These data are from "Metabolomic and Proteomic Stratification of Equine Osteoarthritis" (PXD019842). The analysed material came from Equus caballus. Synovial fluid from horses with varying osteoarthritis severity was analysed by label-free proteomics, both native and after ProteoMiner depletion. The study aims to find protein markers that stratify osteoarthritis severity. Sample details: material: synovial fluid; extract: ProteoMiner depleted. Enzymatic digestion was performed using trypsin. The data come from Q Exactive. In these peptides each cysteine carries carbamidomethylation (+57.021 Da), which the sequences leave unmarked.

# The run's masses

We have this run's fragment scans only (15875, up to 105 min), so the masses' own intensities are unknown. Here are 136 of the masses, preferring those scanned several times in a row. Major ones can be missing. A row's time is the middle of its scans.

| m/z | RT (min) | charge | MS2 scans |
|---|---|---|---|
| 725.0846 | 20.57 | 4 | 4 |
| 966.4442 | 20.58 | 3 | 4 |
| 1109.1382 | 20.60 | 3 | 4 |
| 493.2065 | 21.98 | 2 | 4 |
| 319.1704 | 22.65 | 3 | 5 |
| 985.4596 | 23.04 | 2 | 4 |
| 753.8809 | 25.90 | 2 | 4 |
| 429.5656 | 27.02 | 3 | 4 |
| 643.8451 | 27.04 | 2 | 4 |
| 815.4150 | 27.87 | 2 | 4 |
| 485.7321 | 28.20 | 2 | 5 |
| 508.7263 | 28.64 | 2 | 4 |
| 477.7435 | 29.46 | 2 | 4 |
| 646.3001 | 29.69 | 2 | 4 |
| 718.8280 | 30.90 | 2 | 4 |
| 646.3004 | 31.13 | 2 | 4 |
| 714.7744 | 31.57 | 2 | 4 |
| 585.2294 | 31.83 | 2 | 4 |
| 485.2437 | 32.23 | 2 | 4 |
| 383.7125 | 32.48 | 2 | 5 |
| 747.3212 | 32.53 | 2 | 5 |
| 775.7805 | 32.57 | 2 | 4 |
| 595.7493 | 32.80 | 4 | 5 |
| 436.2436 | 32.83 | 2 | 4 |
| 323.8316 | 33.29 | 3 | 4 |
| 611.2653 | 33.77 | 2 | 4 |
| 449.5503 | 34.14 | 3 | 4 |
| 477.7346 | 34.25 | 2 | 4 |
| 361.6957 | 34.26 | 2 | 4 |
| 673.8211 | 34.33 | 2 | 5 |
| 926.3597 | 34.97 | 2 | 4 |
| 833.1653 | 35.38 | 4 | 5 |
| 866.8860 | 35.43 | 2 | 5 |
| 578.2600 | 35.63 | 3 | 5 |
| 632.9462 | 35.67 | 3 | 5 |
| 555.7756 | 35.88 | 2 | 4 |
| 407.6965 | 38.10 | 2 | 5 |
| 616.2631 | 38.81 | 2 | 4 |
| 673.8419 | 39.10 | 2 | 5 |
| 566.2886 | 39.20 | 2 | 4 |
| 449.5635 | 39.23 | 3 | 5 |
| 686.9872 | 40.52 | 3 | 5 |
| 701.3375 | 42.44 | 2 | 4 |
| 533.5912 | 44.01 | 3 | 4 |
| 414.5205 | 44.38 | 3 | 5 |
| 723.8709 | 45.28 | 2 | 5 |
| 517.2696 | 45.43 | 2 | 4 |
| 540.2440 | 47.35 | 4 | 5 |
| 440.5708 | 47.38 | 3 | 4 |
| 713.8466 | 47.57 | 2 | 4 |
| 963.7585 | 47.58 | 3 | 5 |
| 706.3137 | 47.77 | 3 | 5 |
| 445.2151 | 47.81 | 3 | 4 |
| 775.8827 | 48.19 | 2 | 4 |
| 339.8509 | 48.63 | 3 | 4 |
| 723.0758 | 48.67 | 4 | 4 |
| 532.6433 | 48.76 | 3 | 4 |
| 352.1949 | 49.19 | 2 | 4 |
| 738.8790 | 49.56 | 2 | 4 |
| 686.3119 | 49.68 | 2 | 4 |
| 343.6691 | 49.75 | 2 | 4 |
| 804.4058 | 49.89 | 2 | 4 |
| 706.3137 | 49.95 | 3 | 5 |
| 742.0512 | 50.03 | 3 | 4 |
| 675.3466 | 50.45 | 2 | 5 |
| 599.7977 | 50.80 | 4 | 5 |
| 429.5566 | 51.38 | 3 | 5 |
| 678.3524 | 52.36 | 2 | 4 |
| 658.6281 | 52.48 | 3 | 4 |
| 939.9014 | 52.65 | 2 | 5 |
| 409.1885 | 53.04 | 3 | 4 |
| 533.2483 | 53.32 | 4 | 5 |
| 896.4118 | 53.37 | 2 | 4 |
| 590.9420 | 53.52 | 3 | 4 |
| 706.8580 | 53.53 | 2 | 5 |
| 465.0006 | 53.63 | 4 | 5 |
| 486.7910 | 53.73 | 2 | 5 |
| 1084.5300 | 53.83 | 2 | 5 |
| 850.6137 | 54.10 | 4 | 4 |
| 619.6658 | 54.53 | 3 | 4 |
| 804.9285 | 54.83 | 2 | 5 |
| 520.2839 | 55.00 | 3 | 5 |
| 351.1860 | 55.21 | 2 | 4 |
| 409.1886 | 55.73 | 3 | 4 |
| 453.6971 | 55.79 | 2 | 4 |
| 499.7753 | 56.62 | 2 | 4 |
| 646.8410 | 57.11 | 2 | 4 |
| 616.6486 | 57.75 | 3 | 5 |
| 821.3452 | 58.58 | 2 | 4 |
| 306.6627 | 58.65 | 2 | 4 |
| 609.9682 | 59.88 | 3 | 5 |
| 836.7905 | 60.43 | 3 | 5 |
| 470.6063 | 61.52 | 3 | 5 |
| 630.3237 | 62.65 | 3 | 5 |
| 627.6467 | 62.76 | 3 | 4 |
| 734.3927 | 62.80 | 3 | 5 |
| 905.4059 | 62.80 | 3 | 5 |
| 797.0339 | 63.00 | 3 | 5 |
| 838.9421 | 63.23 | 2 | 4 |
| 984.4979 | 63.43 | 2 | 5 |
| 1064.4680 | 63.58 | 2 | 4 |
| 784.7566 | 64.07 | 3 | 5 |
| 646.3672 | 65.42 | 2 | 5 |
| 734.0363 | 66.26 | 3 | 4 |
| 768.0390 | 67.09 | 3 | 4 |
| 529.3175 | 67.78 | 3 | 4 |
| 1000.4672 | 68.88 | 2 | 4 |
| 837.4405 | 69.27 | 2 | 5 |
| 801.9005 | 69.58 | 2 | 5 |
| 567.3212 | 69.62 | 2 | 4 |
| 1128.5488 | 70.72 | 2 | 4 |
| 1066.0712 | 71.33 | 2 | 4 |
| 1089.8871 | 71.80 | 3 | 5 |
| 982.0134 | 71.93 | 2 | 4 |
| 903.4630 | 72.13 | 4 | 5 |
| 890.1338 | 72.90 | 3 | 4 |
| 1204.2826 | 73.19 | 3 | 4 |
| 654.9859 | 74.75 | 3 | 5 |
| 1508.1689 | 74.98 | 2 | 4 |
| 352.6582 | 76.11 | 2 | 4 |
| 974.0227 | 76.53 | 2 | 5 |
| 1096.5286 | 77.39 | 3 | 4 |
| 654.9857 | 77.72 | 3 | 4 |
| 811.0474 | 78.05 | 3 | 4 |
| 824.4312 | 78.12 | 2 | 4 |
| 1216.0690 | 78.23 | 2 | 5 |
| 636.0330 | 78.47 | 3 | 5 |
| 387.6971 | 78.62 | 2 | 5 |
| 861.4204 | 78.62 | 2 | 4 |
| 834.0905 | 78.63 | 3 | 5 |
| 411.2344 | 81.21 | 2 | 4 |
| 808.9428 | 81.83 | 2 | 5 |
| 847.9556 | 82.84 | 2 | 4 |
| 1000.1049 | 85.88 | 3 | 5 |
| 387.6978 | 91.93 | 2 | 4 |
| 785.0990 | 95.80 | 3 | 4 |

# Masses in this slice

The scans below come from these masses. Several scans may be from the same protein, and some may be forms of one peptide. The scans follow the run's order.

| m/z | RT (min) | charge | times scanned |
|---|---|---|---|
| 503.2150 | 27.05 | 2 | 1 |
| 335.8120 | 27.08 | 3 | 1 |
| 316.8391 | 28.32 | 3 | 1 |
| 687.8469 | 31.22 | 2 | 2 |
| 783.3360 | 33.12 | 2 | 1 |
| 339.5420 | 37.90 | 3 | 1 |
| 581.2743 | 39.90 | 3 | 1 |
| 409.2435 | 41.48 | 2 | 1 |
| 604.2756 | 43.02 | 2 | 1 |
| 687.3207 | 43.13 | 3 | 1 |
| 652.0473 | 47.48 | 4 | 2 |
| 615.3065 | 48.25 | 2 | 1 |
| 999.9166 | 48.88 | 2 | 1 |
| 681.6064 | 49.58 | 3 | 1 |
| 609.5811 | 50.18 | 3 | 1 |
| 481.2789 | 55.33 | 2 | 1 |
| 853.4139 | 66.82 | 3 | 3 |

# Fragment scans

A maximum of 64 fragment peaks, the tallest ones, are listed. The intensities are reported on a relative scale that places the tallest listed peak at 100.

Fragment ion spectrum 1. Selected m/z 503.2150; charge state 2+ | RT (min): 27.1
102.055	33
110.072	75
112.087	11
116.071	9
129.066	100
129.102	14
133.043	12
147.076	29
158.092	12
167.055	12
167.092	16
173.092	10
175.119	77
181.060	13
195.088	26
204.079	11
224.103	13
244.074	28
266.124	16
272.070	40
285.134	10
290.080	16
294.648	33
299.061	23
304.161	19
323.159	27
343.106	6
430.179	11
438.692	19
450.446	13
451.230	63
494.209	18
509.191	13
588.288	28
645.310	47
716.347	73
Matched peaks:
y1+ 175.119
y2+ 304.161
y3+ 451.230
y4+ 588.288
y4++ 294.648
y5+ 645.310
y5++ 323.159
y6+ 716.347
y7++ 438.692
b2+ 290.080
y1-NH3+ 158.092
y7-NH3++ 430.179
b2-H2O+ 272.070
b3-H2O+ 343.106
a1+ 102.055
precursor-H2O++ 494.209
int(AG) 129.066
int(GH-CO) 167.092
int(GH) 195.088
int(AGH) 266.124
int(HF) 285.134
H immonium 110.072
R-NH3 immonium 112.087
C(cam) immonium 133.043
Rank 1: ECAGHFER
Est. probability: 0.99
Not ruled out: none close

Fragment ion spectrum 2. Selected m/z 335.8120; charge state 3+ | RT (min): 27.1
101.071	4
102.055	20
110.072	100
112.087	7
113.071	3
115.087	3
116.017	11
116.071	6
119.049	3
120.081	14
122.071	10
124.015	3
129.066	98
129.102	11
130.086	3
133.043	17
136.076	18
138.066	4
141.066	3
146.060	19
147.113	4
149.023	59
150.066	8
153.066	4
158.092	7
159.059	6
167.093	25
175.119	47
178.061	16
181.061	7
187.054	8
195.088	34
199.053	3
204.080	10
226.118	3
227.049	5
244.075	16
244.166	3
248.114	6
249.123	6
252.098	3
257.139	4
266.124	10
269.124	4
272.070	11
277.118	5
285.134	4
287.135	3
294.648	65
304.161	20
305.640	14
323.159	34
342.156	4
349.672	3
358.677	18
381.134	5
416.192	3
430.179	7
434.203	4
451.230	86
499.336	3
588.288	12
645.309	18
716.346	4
The same neutral mass as scan 1, in a different charge state and at about the same time. Recurring here: scan 1's y1+, y2+, y3+, y4+, y4++, y5+, y5++ and y6+.
Matched peaks:
y1+ 175.119
y2+ 304.161
y3+ 451.230
y3++ 226.118
y4+ 588.288
y4++ 294.648
y5+ 645.309
y5++ 323.159
y6+ 716.346
y6++ 358.677
y1-NH3+ 158.092
y2-NH3+ 287.135
y3-NH3+ 434.203
y6-H2O++ 349.672
y7-NH3++ 430.179
b2-H2O+ 272.070
a1+ 102.055
int(AG-CO) 101.071
int(AG) 129.066
int(GH-CO) 167.093
int(GH) 195.088
int(FE-CO) 249.123
int(HF-CO) 257.139
int(AGH) 266.124
int(FE) 277.118
int(HF) 285.134
int(GHF) 342.156
H immonium 110.072
R-NH3 immonium 112.087
F immonium 120.081
C(cam) immonium 133.043
Rank 1: ECAGHFER
Est. probability: 0.99
Not ruled out: none close

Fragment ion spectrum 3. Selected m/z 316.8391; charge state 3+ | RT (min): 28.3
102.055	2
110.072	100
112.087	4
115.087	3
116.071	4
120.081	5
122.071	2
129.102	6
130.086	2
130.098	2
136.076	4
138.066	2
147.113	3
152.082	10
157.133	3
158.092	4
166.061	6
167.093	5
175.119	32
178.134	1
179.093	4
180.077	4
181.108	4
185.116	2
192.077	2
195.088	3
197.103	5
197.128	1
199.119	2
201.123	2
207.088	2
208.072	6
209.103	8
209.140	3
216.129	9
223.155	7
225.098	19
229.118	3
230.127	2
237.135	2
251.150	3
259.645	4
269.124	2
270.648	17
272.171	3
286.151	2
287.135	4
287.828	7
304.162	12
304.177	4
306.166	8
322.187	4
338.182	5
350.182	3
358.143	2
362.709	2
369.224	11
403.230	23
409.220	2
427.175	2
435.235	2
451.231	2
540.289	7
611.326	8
Matched peaks:
y1+ 175.119
y2+ 272.171
y5+ 611.326
y5++ 306.166
y6++ 362.709
b2+ 225.098
b3+ 338.182
y1-NH3+ 158.092
b2-H2O+ 207.088
a2+ 197.103
int(SL) 201.123
H immonium 110.072
R-NH3 immonium 112.087
Rank 1: HSLTHTPR
Est. probability: 0.90
Not ruled out: none close

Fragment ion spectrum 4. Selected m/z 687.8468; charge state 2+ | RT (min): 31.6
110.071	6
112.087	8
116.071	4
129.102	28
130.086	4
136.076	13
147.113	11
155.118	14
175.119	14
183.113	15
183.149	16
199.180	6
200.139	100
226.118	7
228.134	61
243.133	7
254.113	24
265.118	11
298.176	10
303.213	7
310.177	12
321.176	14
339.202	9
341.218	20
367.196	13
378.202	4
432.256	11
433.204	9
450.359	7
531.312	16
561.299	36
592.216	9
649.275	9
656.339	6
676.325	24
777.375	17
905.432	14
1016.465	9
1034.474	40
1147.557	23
Matched peaks:
y1+ 147.113
y2+ 303.213
y3+ 432.256
y4+ 561.299
y5+ 676.325
y6+ 777.375
y7+ 905.432
y8+ 1034.474
y9+ 1147.557
b2+ 228.134
b3+ 341.218
y1-H2O+ 129.102
y1-NH3+ 130.086
y8-H2O+ 1016.465
a2+ 200.139
int(IE) 243.133
R-NH3 immonium 112.087
Rank 1: NLIEQTN(+0.98)EERK
Est. probability: 0.99
Not ruled out: none close

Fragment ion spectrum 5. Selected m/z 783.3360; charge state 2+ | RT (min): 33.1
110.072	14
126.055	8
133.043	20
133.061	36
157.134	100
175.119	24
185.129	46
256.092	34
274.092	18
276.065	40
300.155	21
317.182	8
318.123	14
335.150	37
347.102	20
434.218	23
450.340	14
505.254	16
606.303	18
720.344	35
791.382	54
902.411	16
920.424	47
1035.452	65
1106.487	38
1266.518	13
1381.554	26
Matched peaks:
y1+ 175.119
y2+ 335.150
y3+ 434.218
y4+ 505.254
y5+ 606.303
y6+ 720.344
y7+ 791.382
y8+ 920.424
y9+ 1035.452
y10+ 1106.487
y11+ 1266.518
y12+ 1381.554
b2+ 185.129
b3+ 300.155
y2-NH3+ 318.123
y8-H2O+ 902.411
a2+ 157.134
int(DC) 276.065
int(DCA) 347.102
C(cam) immonium 133.043
Rank 1: ALDCADEANTAVCR
Est. probability: 0.99
Not ruled out: none close

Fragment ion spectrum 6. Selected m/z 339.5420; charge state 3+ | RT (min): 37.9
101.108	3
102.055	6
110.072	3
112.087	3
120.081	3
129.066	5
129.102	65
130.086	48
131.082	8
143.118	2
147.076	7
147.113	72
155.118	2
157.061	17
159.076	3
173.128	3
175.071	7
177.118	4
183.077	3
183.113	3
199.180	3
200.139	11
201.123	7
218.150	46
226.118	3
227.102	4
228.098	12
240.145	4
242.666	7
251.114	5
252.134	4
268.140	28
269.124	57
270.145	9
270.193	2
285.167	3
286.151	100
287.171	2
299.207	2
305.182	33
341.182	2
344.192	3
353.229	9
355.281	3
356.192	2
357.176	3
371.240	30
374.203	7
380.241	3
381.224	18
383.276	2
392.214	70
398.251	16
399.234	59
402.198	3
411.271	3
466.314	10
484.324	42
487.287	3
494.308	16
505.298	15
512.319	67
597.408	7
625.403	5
Matched peaks:
y1+ 147.113
y2+ 218.150
y3+ 305.182
y4+ 392.214
y5+ 505.298
b2+ 286.151
b3+ 399.234
b4+ 512.319
b5+ 625.403
y1-H2O+ 129.102
y1-NH3+ 130.086
y2-H2O+ 200.139
y2-NH3+ 201.123
y3-H2O+ 287.171
y4-H2O+ 374.203
y5-H2O+ 487.287
b2-H2O+ 268.140
b2-NH3+ 269.124
b3-H2O+ 381.224
b4-H2O+ 494.308
a1+ 102.055
a3+ 371.240
a4+ 484.324
a5+ 597.408
int(SA-CO) 131.082
int(SS-CO) 147.076
int(SS-H2O) 157.061
int(SA) 159.076
int(SS) 175.071
int(RI) 270.193
int(RIL) 383.276
K immonium 101.108
R-NH3 immonium 112.087
Rank 1: ERILLSSAK
Est. probability: 0.99
Not ruled out: none close

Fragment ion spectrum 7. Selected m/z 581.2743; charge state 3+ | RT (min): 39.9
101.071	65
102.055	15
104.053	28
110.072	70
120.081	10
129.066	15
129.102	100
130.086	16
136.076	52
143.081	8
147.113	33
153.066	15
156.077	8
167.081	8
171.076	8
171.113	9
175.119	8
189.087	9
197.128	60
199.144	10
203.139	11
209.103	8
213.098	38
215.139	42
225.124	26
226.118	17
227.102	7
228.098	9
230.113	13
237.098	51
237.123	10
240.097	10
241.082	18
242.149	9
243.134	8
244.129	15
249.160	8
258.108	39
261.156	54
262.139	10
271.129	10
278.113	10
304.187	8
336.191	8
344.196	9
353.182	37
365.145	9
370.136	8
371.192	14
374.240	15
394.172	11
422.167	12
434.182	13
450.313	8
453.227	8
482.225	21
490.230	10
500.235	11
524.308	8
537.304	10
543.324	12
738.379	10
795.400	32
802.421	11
Matched peaks:
y1+ 147.113
y2+ 261.156
y3+ 374.240
y4+ 537.304
y6+ 738.379
y7+ 795.400
b2+ 243.134
b3+ 371.192
b4+ 500.235
y1-H2O+ 129.102
y1-NH3+ 130.086
y2-NH3+ 244.129
y8-H2O++ 453.227
b2-H2O+ 225.124
b3-H2O+ 353.182
b4-H2O+ 482.225
a1+ 102.055
a2+ 215.139
int(SNY) 365.145
int(GSNY) 422.167
Q immonium 101.071
M immonium 104.053
Y immonium 136.076
Rank 1: ELQEMSTQGSNYINK
Est. probability: 0.99
Not ruled out: none close

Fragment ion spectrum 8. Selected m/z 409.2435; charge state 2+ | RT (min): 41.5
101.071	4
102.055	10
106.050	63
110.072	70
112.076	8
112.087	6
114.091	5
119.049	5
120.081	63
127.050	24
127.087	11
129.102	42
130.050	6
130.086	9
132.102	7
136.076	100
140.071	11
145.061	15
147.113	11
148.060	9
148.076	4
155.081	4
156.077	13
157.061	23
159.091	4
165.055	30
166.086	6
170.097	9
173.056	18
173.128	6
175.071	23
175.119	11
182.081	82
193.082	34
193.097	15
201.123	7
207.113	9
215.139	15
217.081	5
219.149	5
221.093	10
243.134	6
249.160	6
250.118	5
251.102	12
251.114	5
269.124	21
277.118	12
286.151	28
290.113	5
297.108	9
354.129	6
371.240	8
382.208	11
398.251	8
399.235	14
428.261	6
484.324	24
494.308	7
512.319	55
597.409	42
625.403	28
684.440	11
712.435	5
Against scan 6, the neutral mass is about 199.13 Da lighter. Shared peaks include scan 6's b2+, b3+, b4+ and b5+. Moved by the same mass: that scan's y3+ to 106.050 (y1+ here), y4+ to 193.082 (y2+ here).
Matched peaks:
y1+ 106.050
y2+ 193.082
b2+ 286.151
b3+ 399.235
b4+ 512.319
b5+ 625.403
b6+ 712.435
y2-H2O+ 175.071
b2-NH3+ 269.124
b3-NH3+ 382.208
b4-H2O+ 494.308
a1+ 102.055
a3+ 371.240
a4+ 484.324
a5+ 597.409
a6+ 684.440
R-NH3 immonium 112.087
Rank 1: ERILLSS
Est. probability: 0.95
Not ruled out: none close

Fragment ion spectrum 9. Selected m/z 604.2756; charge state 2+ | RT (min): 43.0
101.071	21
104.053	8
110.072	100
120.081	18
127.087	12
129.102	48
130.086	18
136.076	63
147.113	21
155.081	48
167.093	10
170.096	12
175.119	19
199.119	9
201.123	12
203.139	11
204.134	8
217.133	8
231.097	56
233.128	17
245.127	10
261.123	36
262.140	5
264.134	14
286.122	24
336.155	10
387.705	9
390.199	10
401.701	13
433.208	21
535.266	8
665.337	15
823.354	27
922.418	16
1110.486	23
Matched peaks:
y1+ 175.119
y4+ 535.266
y6+ 823.354
y7+ 922.418
y9+ 1110.486
b2+ 155.081
b3+ 286.122
a2+ 127.087
Q immonium 101.071
M immonium 104.053
Rank 1: PGMVCQLSCR
Est. probability: 0.99
Not ruled out: none close

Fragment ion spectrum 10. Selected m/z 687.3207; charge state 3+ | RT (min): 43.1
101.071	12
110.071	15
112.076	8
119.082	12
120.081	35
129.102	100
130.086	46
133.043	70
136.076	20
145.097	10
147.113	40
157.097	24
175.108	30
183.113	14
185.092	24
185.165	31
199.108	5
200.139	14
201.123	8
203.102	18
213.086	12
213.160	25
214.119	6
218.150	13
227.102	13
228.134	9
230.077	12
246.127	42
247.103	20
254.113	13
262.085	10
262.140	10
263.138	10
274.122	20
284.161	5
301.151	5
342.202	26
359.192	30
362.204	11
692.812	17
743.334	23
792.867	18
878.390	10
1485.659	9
Matched peaks:
y1+ 147.113
y2+ 218.150
y4+ 362.204
y5++ 246.127
y12++ 692.812
y13+ 1485.659
y13++ 743.334
y14++ 792.867
b2+ 203.102
b15++ 878.390
y1-H2O+ 129.102
y1-NH3+ 130.086
y2-H2O+ 200.139
y2-NH3+ 201.123
b2-H2O+ 185.092
a2+ 175.108
C(cam) immonium 133.043
Y immonium 136.076
Rank 1: TTCLVTCDEGYRLEGSAK
Est. probability: 0.99
Not ruled out: none close

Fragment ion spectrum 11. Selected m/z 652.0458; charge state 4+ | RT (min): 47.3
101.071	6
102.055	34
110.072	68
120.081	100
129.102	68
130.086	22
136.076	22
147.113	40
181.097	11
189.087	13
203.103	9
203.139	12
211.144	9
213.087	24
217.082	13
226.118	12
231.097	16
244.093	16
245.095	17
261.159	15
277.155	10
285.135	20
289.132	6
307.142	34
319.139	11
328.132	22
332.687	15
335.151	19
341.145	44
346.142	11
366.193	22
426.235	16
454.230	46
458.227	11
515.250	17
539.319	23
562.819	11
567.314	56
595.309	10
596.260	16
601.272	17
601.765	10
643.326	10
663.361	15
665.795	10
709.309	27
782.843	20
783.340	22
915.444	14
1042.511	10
Matched peaks:
y1+ 147.113
y2+ 307.142
y5+ 663.361
y7+ 915.444
y7++ 458.227
y8++ 515.250
y10++ 601.272
y11++ 665.795
y12++ 709.309
y13++ 782.843
b2+ 211.144
b4+ 454.230
b5+ 567.314
y1-H2O+ 129.102
y1-NH3+ 130.086
y2-H2O+ 289.132
a4+ 426.235
a5+ 539.319
int(SE-CO) 189.087
int(TE-CO) 203.103
int(PD) 213.087
int(SE) 217.082
int(TE) 231.097
int(DQ) 244.093
int(PM(+15.99)) 245.095
int(PM(+15.99)T-H2O) 328.132
int(PDQ) 341.145
int(PM(+15.99)T) 346.142
Q immonium 101.071
E immonium 102.055
H immonium 110.072
F immonium 120.081
y13++ M+1 783.340
Rank 1: LPDQLPM(+15.99)TEFSEGDNHDRTVCK
Est. probability: 0.99
Not ruled out: none close

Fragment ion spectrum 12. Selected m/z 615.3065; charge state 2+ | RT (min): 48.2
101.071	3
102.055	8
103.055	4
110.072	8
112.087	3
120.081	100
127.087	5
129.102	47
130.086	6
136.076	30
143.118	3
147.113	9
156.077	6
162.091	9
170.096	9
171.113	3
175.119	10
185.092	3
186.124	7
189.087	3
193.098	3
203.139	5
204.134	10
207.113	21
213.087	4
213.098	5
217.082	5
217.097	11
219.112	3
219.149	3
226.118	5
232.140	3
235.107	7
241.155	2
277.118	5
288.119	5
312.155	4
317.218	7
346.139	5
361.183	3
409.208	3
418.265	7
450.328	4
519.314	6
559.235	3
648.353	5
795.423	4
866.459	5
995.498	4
Matched peaks:
y1+ 147.113
y2+ 204.134
y3+ 317.218
y4+ 418.265
y5+ 519.314
y6+ 648.353
y7+ 795.423
y8+ 866.459
y9+ 995.498
b2+ 235.107
y1-H2O+ 129.102
y1-NH3+ 130.086
y2-H2O+ 186.124
b2-H2O+ 217.097
b3-H2O+ 346.139
a2+ 207.113
int(LG-CO) 143.118
int(LG) 171.113
int(SE-CO) 189.087
int(SE) 217.082
int(AF) 219.112
int(FE) 277.118
int(SEA) 288.119
E immonium 102.055
F immonium 120.081
Rank 1: FSEAFETTLGK
Est. probability: 0.99
Not ruled out: none close

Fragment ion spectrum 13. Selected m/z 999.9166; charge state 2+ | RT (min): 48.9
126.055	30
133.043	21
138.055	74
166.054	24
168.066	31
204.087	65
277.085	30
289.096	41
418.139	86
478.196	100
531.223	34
Matched peaks:
y1+ 166.054
y4+ 478.196
b2+ 289.096
b3+ 418.139
b4+ 531.223
y2-NH3+ 277.085
a1+ 133.043
Rank 1: CQEILSVDCSTNNPSQM(+15.99)
Est. probability: 0.90
Not ruled out: none close

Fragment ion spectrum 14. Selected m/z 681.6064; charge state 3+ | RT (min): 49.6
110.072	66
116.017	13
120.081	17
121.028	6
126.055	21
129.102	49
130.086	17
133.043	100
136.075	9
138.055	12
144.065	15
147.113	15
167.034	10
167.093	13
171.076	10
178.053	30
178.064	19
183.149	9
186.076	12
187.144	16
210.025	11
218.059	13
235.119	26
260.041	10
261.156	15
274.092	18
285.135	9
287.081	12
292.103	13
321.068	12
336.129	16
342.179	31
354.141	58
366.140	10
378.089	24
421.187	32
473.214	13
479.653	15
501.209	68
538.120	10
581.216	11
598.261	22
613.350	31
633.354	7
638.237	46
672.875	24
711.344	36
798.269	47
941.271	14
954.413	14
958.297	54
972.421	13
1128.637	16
Matched peaks:
y1+ 147.113
y2+ 261.156
y3+ 421.187
y4+ 581.216
y5+ 638.237
y6+ 798.269
y7+ 958.297
y7++ 479.653
b3+ 354.141
b4+ 501.209
b5+ 598.261
b6+ 711.344
b8+ 972.421
y1-H2O+ 129.102
y1-NH3+ 130.086
y7-NH3+ 941.271
b3-H2O+ 336.129
b8-H2O+ 954.413
a4+ 473.214
int(CG) 218.059
int(HF) 285.135
int(CC) 321.068
int(CCG) 378.089
int(CCGC) 538.120
H immonium 110.072
F immonium 120.081
C(cam) immonium 133.043
Rank 1: DTHFPICTLCCGCCNK
Est. probability: 0.99
Not ruled out: none close

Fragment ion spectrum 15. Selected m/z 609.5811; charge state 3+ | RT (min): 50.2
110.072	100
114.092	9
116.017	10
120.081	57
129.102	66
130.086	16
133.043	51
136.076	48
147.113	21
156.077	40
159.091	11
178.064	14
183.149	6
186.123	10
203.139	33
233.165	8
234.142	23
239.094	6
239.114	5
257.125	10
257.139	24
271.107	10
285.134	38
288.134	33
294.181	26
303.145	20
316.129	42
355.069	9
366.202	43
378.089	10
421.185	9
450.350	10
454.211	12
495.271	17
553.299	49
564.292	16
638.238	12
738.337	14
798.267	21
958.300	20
Relative to scan 14, the neutral mass is about 216.08 Da lighter. Shared peaks include scan 14's y1+, y3+, y5+, y6+ and y7+. Moved by the same mass: that scan's b4+ to 285.134 (b2+ here), b6+ to 495.271 (b4+ here).
Matched peaks:
y1+ 147.113
y3+ 421.185
y5+ 638.238
y6+ 798.267
y7+ 958.300
b2+ 285.134
b4+ 495.271
y1-H2O+ 129.102
y1-NH3+ 130.086
b6-H2O+ 738.337
a2+ 257.139
int(CCG) 378.089
H immonium 110.072
F immonium 120.081
C(cam) immonium 133.043
Rank 1: HFPICTLCCGCCNK
Est. probability: 0.99
Not ruled out: none close

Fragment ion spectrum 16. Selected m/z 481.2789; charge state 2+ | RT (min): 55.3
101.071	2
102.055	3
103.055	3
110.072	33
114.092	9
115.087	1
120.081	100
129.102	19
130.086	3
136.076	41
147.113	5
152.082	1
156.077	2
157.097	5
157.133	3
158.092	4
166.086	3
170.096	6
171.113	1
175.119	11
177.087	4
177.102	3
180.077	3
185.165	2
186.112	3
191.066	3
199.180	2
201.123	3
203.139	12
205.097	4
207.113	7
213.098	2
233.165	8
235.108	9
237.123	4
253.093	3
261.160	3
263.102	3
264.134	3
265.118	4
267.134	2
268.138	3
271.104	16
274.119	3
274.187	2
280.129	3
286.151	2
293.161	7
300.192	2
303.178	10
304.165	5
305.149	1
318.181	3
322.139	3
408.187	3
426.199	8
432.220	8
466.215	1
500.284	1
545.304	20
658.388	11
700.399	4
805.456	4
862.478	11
Matched peaks:
y1+ 175.119
y3+ 303.178
y4+ 432.220
y5+ 545.304
y6+ 658.388
y7+ 805.456
y8+ 862.478
b2+ 157.097
b3+ 304.165
y1-NH3+ 158.092
b3-H2O+ 286.151
a2+ 129.102
int(GF-CO) 177.102
int(GF) 205.097
int(FL-CO) 233.165
int(FL) 261.160
int(GFL) 318.181
E immonium 102.055
F immonium 120.081
Rank 1: VGFLLEGAR
Est. probability: 0.99
Not ruled out: none close

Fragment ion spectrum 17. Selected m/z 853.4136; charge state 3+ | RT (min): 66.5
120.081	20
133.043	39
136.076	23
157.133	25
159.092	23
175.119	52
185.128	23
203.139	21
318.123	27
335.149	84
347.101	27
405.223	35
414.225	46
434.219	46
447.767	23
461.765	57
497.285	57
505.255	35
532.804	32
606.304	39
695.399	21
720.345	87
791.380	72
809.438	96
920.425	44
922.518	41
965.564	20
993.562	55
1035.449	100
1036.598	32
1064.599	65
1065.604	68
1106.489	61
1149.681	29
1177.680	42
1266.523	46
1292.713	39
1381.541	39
Relative to scan 5, this peptide measures about 992.56 Da heavier. Recurring here: scan 5's y5+, y6+, y7+, y8+, y9+, y10+, y11+ and y12+. Shifted by that mass: that scan's b2+ to 1177.680 (b11+ here), b3+ to 1292.713 (b12+ here).
Matched peaks:
y1+ 175.119
y2+ 335.149
y3+ 434.219
y4+ 505.255
y5+ 606.304
y6+ 720.345
y7+ 791.380
y8+ 920.425
y9+ 1035.449
y10+ 1106.489
y11+ 1266.523
y12+ 1381.541
b3+ 414.225
b6+ 695.399
b7+ 809.438
b7++ 405.223
b8+ 922.518
b8++ 461.765
b9+ 993.562
b9++ 497.285
b10+ 1064.599
b10++ 532.804
b11+ 1177.680
b12+ 1292.713
y2-NH3+ 318.123
a9+ 965.564
a10+ 1036.598
a11+ 1149.681
int(AL-CO) 157.133
int(AL) 185.128
int(DCA) 347.101
C(cam) immonium 133.043
W immonium 159.092
b10+ M+1 1065.604
Rank 1: AWRPALNLAALDCADEANTAVCR
Est. probability: 0.99
Not ruled out: none close

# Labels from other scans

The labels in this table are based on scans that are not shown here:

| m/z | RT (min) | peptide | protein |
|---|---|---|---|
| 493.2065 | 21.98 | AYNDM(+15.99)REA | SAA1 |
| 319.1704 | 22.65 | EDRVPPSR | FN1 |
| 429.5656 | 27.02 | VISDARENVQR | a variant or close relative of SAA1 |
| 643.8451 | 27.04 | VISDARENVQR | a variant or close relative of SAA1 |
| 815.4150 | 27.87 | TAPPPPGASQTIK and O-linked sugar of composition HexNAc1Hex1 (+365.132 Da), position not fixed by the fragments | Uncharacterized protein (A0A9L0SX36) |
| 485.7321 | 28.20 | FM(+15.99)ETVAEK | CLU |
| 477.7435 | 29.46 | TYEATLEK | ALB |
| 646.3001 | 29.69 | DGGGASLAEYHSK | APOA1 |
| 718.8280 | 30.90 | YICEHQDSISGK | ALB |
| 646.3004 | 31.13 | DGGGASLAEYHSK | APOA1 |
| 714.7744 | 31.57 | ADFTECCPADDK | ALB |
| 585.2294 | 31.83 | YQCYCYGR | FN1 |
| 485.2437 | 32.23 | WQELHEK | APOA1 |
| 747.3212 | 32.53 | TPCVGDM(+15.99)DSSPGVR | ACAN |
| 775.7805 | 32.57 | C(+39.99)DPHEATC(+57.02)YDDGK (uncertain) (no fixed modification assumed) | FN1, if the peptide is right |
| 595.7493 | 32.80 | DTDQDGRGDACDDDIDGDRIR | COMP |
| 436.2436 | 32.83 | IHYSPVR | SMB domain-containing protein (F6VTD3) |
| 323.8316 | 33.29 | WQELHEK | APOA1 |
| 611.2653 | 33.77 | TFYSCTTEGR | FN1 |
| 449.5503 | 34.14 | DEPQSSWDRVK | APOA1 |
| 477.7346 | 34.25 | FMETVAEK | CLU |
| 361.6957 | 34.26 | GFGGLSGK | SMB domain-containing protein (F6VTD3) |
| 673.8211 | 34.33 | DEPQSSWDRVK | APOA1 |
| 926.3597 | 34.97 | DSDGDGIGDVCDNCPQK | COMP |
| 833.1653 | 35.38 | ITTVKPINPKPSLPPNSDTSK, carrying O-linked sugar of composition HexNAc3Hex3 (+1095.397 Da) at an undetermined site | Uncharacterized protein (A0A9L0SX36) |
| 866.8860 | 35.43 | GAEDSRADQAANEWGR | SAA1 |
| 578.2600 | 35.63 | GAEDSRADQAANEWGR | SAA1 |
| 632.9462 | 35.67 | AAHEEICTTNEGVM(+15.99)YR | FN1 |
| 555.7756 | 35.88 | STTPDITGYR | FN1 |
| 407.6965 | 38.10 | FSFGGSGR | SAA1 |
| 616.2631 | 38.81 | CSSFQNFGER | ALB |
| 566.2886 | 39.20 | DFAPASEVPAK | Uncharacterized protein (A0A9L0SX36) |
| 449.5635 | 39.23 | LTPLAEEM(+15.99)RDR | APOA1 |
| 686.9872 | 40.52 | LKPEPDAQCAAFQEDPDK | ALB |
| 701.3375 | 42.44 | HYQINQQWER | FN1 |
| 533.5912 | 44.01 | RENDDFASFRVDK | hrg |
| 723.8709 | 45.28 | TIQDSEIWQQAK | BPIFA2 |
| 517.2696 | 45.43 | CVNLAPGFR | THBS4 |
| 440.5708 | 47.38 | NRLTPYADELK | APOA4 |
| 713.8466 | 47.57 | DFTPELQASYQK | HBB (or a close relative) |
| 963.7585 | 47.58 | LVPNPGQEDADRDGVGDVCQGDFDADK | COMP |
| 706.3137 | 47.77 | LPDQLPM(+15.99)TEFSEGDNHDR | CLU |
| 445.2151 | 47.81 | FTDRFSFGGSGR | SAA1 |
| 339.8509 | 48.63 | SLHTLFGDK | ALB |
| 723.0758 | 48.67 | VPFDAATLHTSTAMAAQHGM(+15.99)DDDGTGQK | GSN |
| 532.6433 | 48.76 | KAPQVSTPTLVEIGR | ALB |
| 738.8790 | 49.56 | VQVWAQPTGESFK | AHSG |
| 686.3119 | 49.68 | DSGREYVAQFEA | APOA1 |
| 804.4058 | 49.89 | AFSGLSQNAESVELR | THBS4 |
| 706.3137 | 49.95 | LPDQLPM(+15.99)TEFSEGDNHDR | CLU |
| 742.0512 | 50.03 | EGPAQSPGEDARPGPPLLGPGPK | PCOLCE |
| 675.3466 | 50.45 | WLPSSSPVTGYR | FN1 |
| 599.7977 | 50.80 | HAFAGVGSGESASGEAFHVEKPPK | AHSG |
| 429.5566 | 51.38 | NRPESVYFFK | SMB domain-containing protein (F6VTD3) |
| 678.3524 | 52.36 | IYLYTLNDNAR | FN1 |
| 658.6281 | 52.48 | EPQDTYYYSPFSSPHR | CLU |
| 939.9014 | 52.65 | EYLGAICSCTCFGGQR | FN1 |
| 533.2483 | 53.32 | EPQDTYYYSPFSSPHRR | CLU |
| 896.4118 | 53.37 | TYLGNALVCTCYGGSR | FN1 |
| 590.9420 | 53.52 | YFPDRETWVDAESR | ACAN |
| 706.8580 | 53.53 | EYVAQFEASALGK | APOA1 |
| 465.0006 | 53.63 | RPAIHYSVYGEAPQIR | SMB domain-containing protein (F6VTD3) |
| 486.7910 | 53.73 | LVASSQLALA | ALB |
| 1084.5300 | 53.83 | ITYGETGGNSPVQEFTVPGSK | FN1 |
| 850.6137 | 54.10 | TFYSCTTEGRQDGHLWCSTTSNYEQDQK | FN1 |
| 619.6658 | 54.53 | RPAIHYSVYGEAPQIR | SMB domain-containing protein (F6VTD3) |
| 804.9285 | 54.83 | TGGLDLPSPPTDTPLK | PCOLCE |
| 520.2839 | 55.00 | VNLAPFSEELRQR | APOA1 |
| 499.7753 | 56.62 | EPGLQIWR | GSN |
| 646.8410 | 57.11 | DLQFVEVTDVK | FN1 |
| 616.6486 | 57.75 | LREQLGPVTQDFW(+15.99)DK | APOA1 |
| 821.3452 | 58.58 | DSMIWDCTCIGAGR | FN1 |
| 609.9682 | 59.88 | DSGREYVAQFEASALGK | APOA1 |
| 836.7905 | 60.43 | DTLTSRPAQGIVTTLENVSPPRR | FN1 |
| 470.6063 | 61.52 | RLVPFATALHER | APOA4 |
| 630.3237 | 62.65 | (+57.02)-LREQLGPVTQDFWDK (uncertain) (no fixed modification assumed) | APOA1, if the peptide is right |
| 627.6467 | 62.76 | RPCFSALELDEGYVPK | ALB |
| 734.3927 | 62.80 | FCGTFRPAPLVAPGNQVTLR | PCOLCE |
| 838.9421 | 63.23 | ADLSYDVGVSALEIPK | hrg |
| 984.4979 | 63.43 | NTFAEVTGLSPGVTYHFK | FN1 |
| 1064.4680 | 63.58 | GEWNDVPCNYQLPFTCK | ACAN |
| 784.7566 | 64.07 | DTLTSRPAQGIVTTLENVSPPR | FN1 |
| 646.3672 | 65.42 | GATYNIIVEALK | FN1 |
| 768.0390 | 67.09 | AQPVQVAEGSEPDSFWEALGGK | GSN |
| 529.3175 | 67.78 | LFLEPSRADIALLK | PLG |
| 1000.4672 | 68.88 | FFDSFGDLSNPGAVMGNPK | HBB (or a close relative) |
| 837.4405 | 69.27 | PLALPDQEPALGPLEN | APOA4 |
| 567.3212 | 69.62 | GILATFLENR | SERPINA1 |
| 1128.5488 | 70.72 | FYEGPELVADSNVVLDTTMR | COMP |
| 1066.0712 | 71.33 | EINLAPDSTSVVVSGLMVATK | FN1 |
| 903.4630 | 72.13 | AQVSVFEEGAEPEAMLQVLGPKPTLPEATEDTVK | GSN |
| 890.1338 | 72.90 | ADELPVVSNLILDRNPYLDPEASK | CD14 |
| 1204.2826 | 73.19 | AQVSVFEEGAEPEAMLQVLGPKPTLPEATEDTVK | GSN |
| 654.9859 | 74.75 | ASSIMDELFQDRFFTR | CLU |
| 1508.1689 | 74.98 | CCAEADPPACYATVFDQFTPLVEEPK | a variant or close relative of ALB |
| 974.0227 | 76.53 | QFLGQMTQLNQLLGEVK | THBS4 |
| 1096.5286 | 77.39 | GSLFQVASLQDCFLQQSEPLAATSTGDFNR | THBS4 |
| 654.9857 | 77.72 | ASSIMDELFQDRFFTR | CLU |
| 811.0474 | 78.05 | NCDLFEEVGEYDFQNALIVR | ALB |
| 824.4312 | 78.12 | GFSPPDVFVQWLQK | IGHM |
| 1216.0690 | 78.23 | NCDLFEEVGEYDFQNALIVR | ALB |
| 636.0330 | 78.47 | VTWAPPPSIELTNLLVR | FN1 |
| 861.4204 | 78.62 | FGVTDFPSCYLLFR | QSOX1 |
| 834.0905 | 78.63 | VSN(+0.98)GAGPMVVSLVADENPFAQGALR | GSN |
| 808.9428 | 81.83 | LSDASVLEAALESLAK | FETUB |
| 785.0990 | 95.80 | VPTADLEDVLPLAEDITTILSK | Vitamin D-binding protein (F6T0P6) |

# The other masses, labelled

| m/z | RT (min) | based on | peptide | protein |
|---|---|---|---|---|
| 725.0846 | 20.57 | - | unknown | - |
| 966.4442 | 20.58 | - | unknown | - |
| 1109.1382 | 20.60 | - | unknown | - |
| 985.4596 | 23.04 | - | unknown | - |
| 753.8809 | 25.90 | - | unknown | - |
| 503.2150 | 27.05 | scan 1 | ECAGHFER | QSOX1 |
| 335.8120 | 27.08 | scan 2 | ECAGHFER | QSOX1 |
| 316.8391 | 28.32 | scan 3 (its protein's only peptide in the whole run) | HSLTHTPR | OSR2 (rests on one peptide) |
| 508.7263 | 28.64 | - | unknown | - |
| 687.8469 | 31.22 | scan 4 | NLIEQTN(+0.98)EERK | CLU |
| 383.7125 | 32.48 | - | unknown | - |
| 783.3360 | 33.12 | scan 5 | ALDCADEANTAVCR | QSOX1 |
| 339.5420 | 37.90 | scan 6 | ERILLSSAK | ALB |
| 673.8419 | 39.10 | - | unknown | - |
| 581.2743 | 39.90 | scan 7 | ELQEMSTQGSNYINK | CLU |
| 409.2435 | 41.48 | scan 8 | ERILLSS | ALB |
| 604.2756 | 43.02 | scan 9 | PGMVCQLSCR | SVEP1 |
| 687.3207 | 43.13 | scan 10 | TTCLVTCDEGYRLEGSAK | SVEP1 |
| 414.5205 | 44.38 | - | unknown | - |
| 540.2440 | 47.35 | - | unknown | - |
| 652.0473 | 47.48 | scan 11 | LPDQLPM(+15.99)TEFSEGDNHDRTVCK | CLU |
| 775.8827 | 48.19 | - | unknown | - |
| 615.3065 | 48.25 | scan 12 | FSEAFETTLGK | SVEP1 |
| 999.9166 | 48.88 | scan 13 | CQEILSVDCSTNNPSQM(+15.99) | CLU |
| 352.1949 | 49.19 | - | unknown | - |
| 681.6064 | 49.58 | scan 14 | DTHFPICTLCCGCCNK | Hepcidin antimicrobial peptide (A0A3Q2H0R5) |
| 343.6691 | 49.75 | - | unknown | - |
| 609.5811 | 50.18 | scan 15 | HFPICTLCCGCCNK | Hepcidin antimicrobial peptide (A0A3Q2H0R5) |
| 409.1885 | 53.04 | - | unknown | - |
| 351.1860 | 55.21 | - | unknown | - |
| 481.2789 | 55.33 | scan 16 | VGFLLEGAR | SVEP1 |
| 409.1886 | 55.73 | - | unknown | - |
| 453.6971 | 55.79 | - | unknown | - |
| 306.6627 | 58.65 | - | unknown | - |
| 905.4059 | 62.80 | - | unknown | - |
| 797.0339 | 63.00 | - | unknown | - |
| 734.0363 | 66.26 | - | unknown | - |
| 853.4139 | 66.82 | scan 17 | AWRPALNLAALDCADEANTAVCR | QSOX1 |
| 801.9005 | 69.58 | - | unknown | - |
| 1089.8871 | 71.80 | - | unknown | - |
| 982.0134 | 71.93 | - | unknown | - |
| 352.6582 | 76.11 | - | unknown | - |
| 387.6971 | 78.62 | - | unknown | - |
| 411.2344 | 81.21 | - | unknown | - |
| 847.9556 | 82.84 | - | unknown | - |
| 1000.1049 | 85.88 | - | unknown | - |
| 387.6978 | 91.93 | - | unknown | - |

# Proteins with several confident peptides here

- Scans 1, 2, 5 and 17: 3 peptides of Sulfhydryl oxidase (QSOX1, A0A9L0RP87). These scans cover residues 88-110 and 409-416 of its 711 residues.
- Scans 4, 7, 11 and 13: 4 peptides of Clusterin (CLU, Q29482). These scans cover residues 29-43, 57-67, 265-286 and 305-321 of its 449 residues.
- Scans 6 and 8: 2 peptides of Albumin (ALB, P35747). These scans cover residues 210-218 of its 607 residues.
- Scans 9, 10, 12 and 16: 4 peptides of Sushi, von Willebrand factor type A, EGF and pentraxin domain-containing protein 1 (SVEP1, F6Z058). These scans cover residues 460-477, 521-530, 818-828 and 2860-2868 of its 3602 residues.
- Scans 14 and 15: 2 peptides of Hepcidin antimicrobial peptide (A0A3Q2H0R5). These scans cover residues 98-113 of its 122 residues.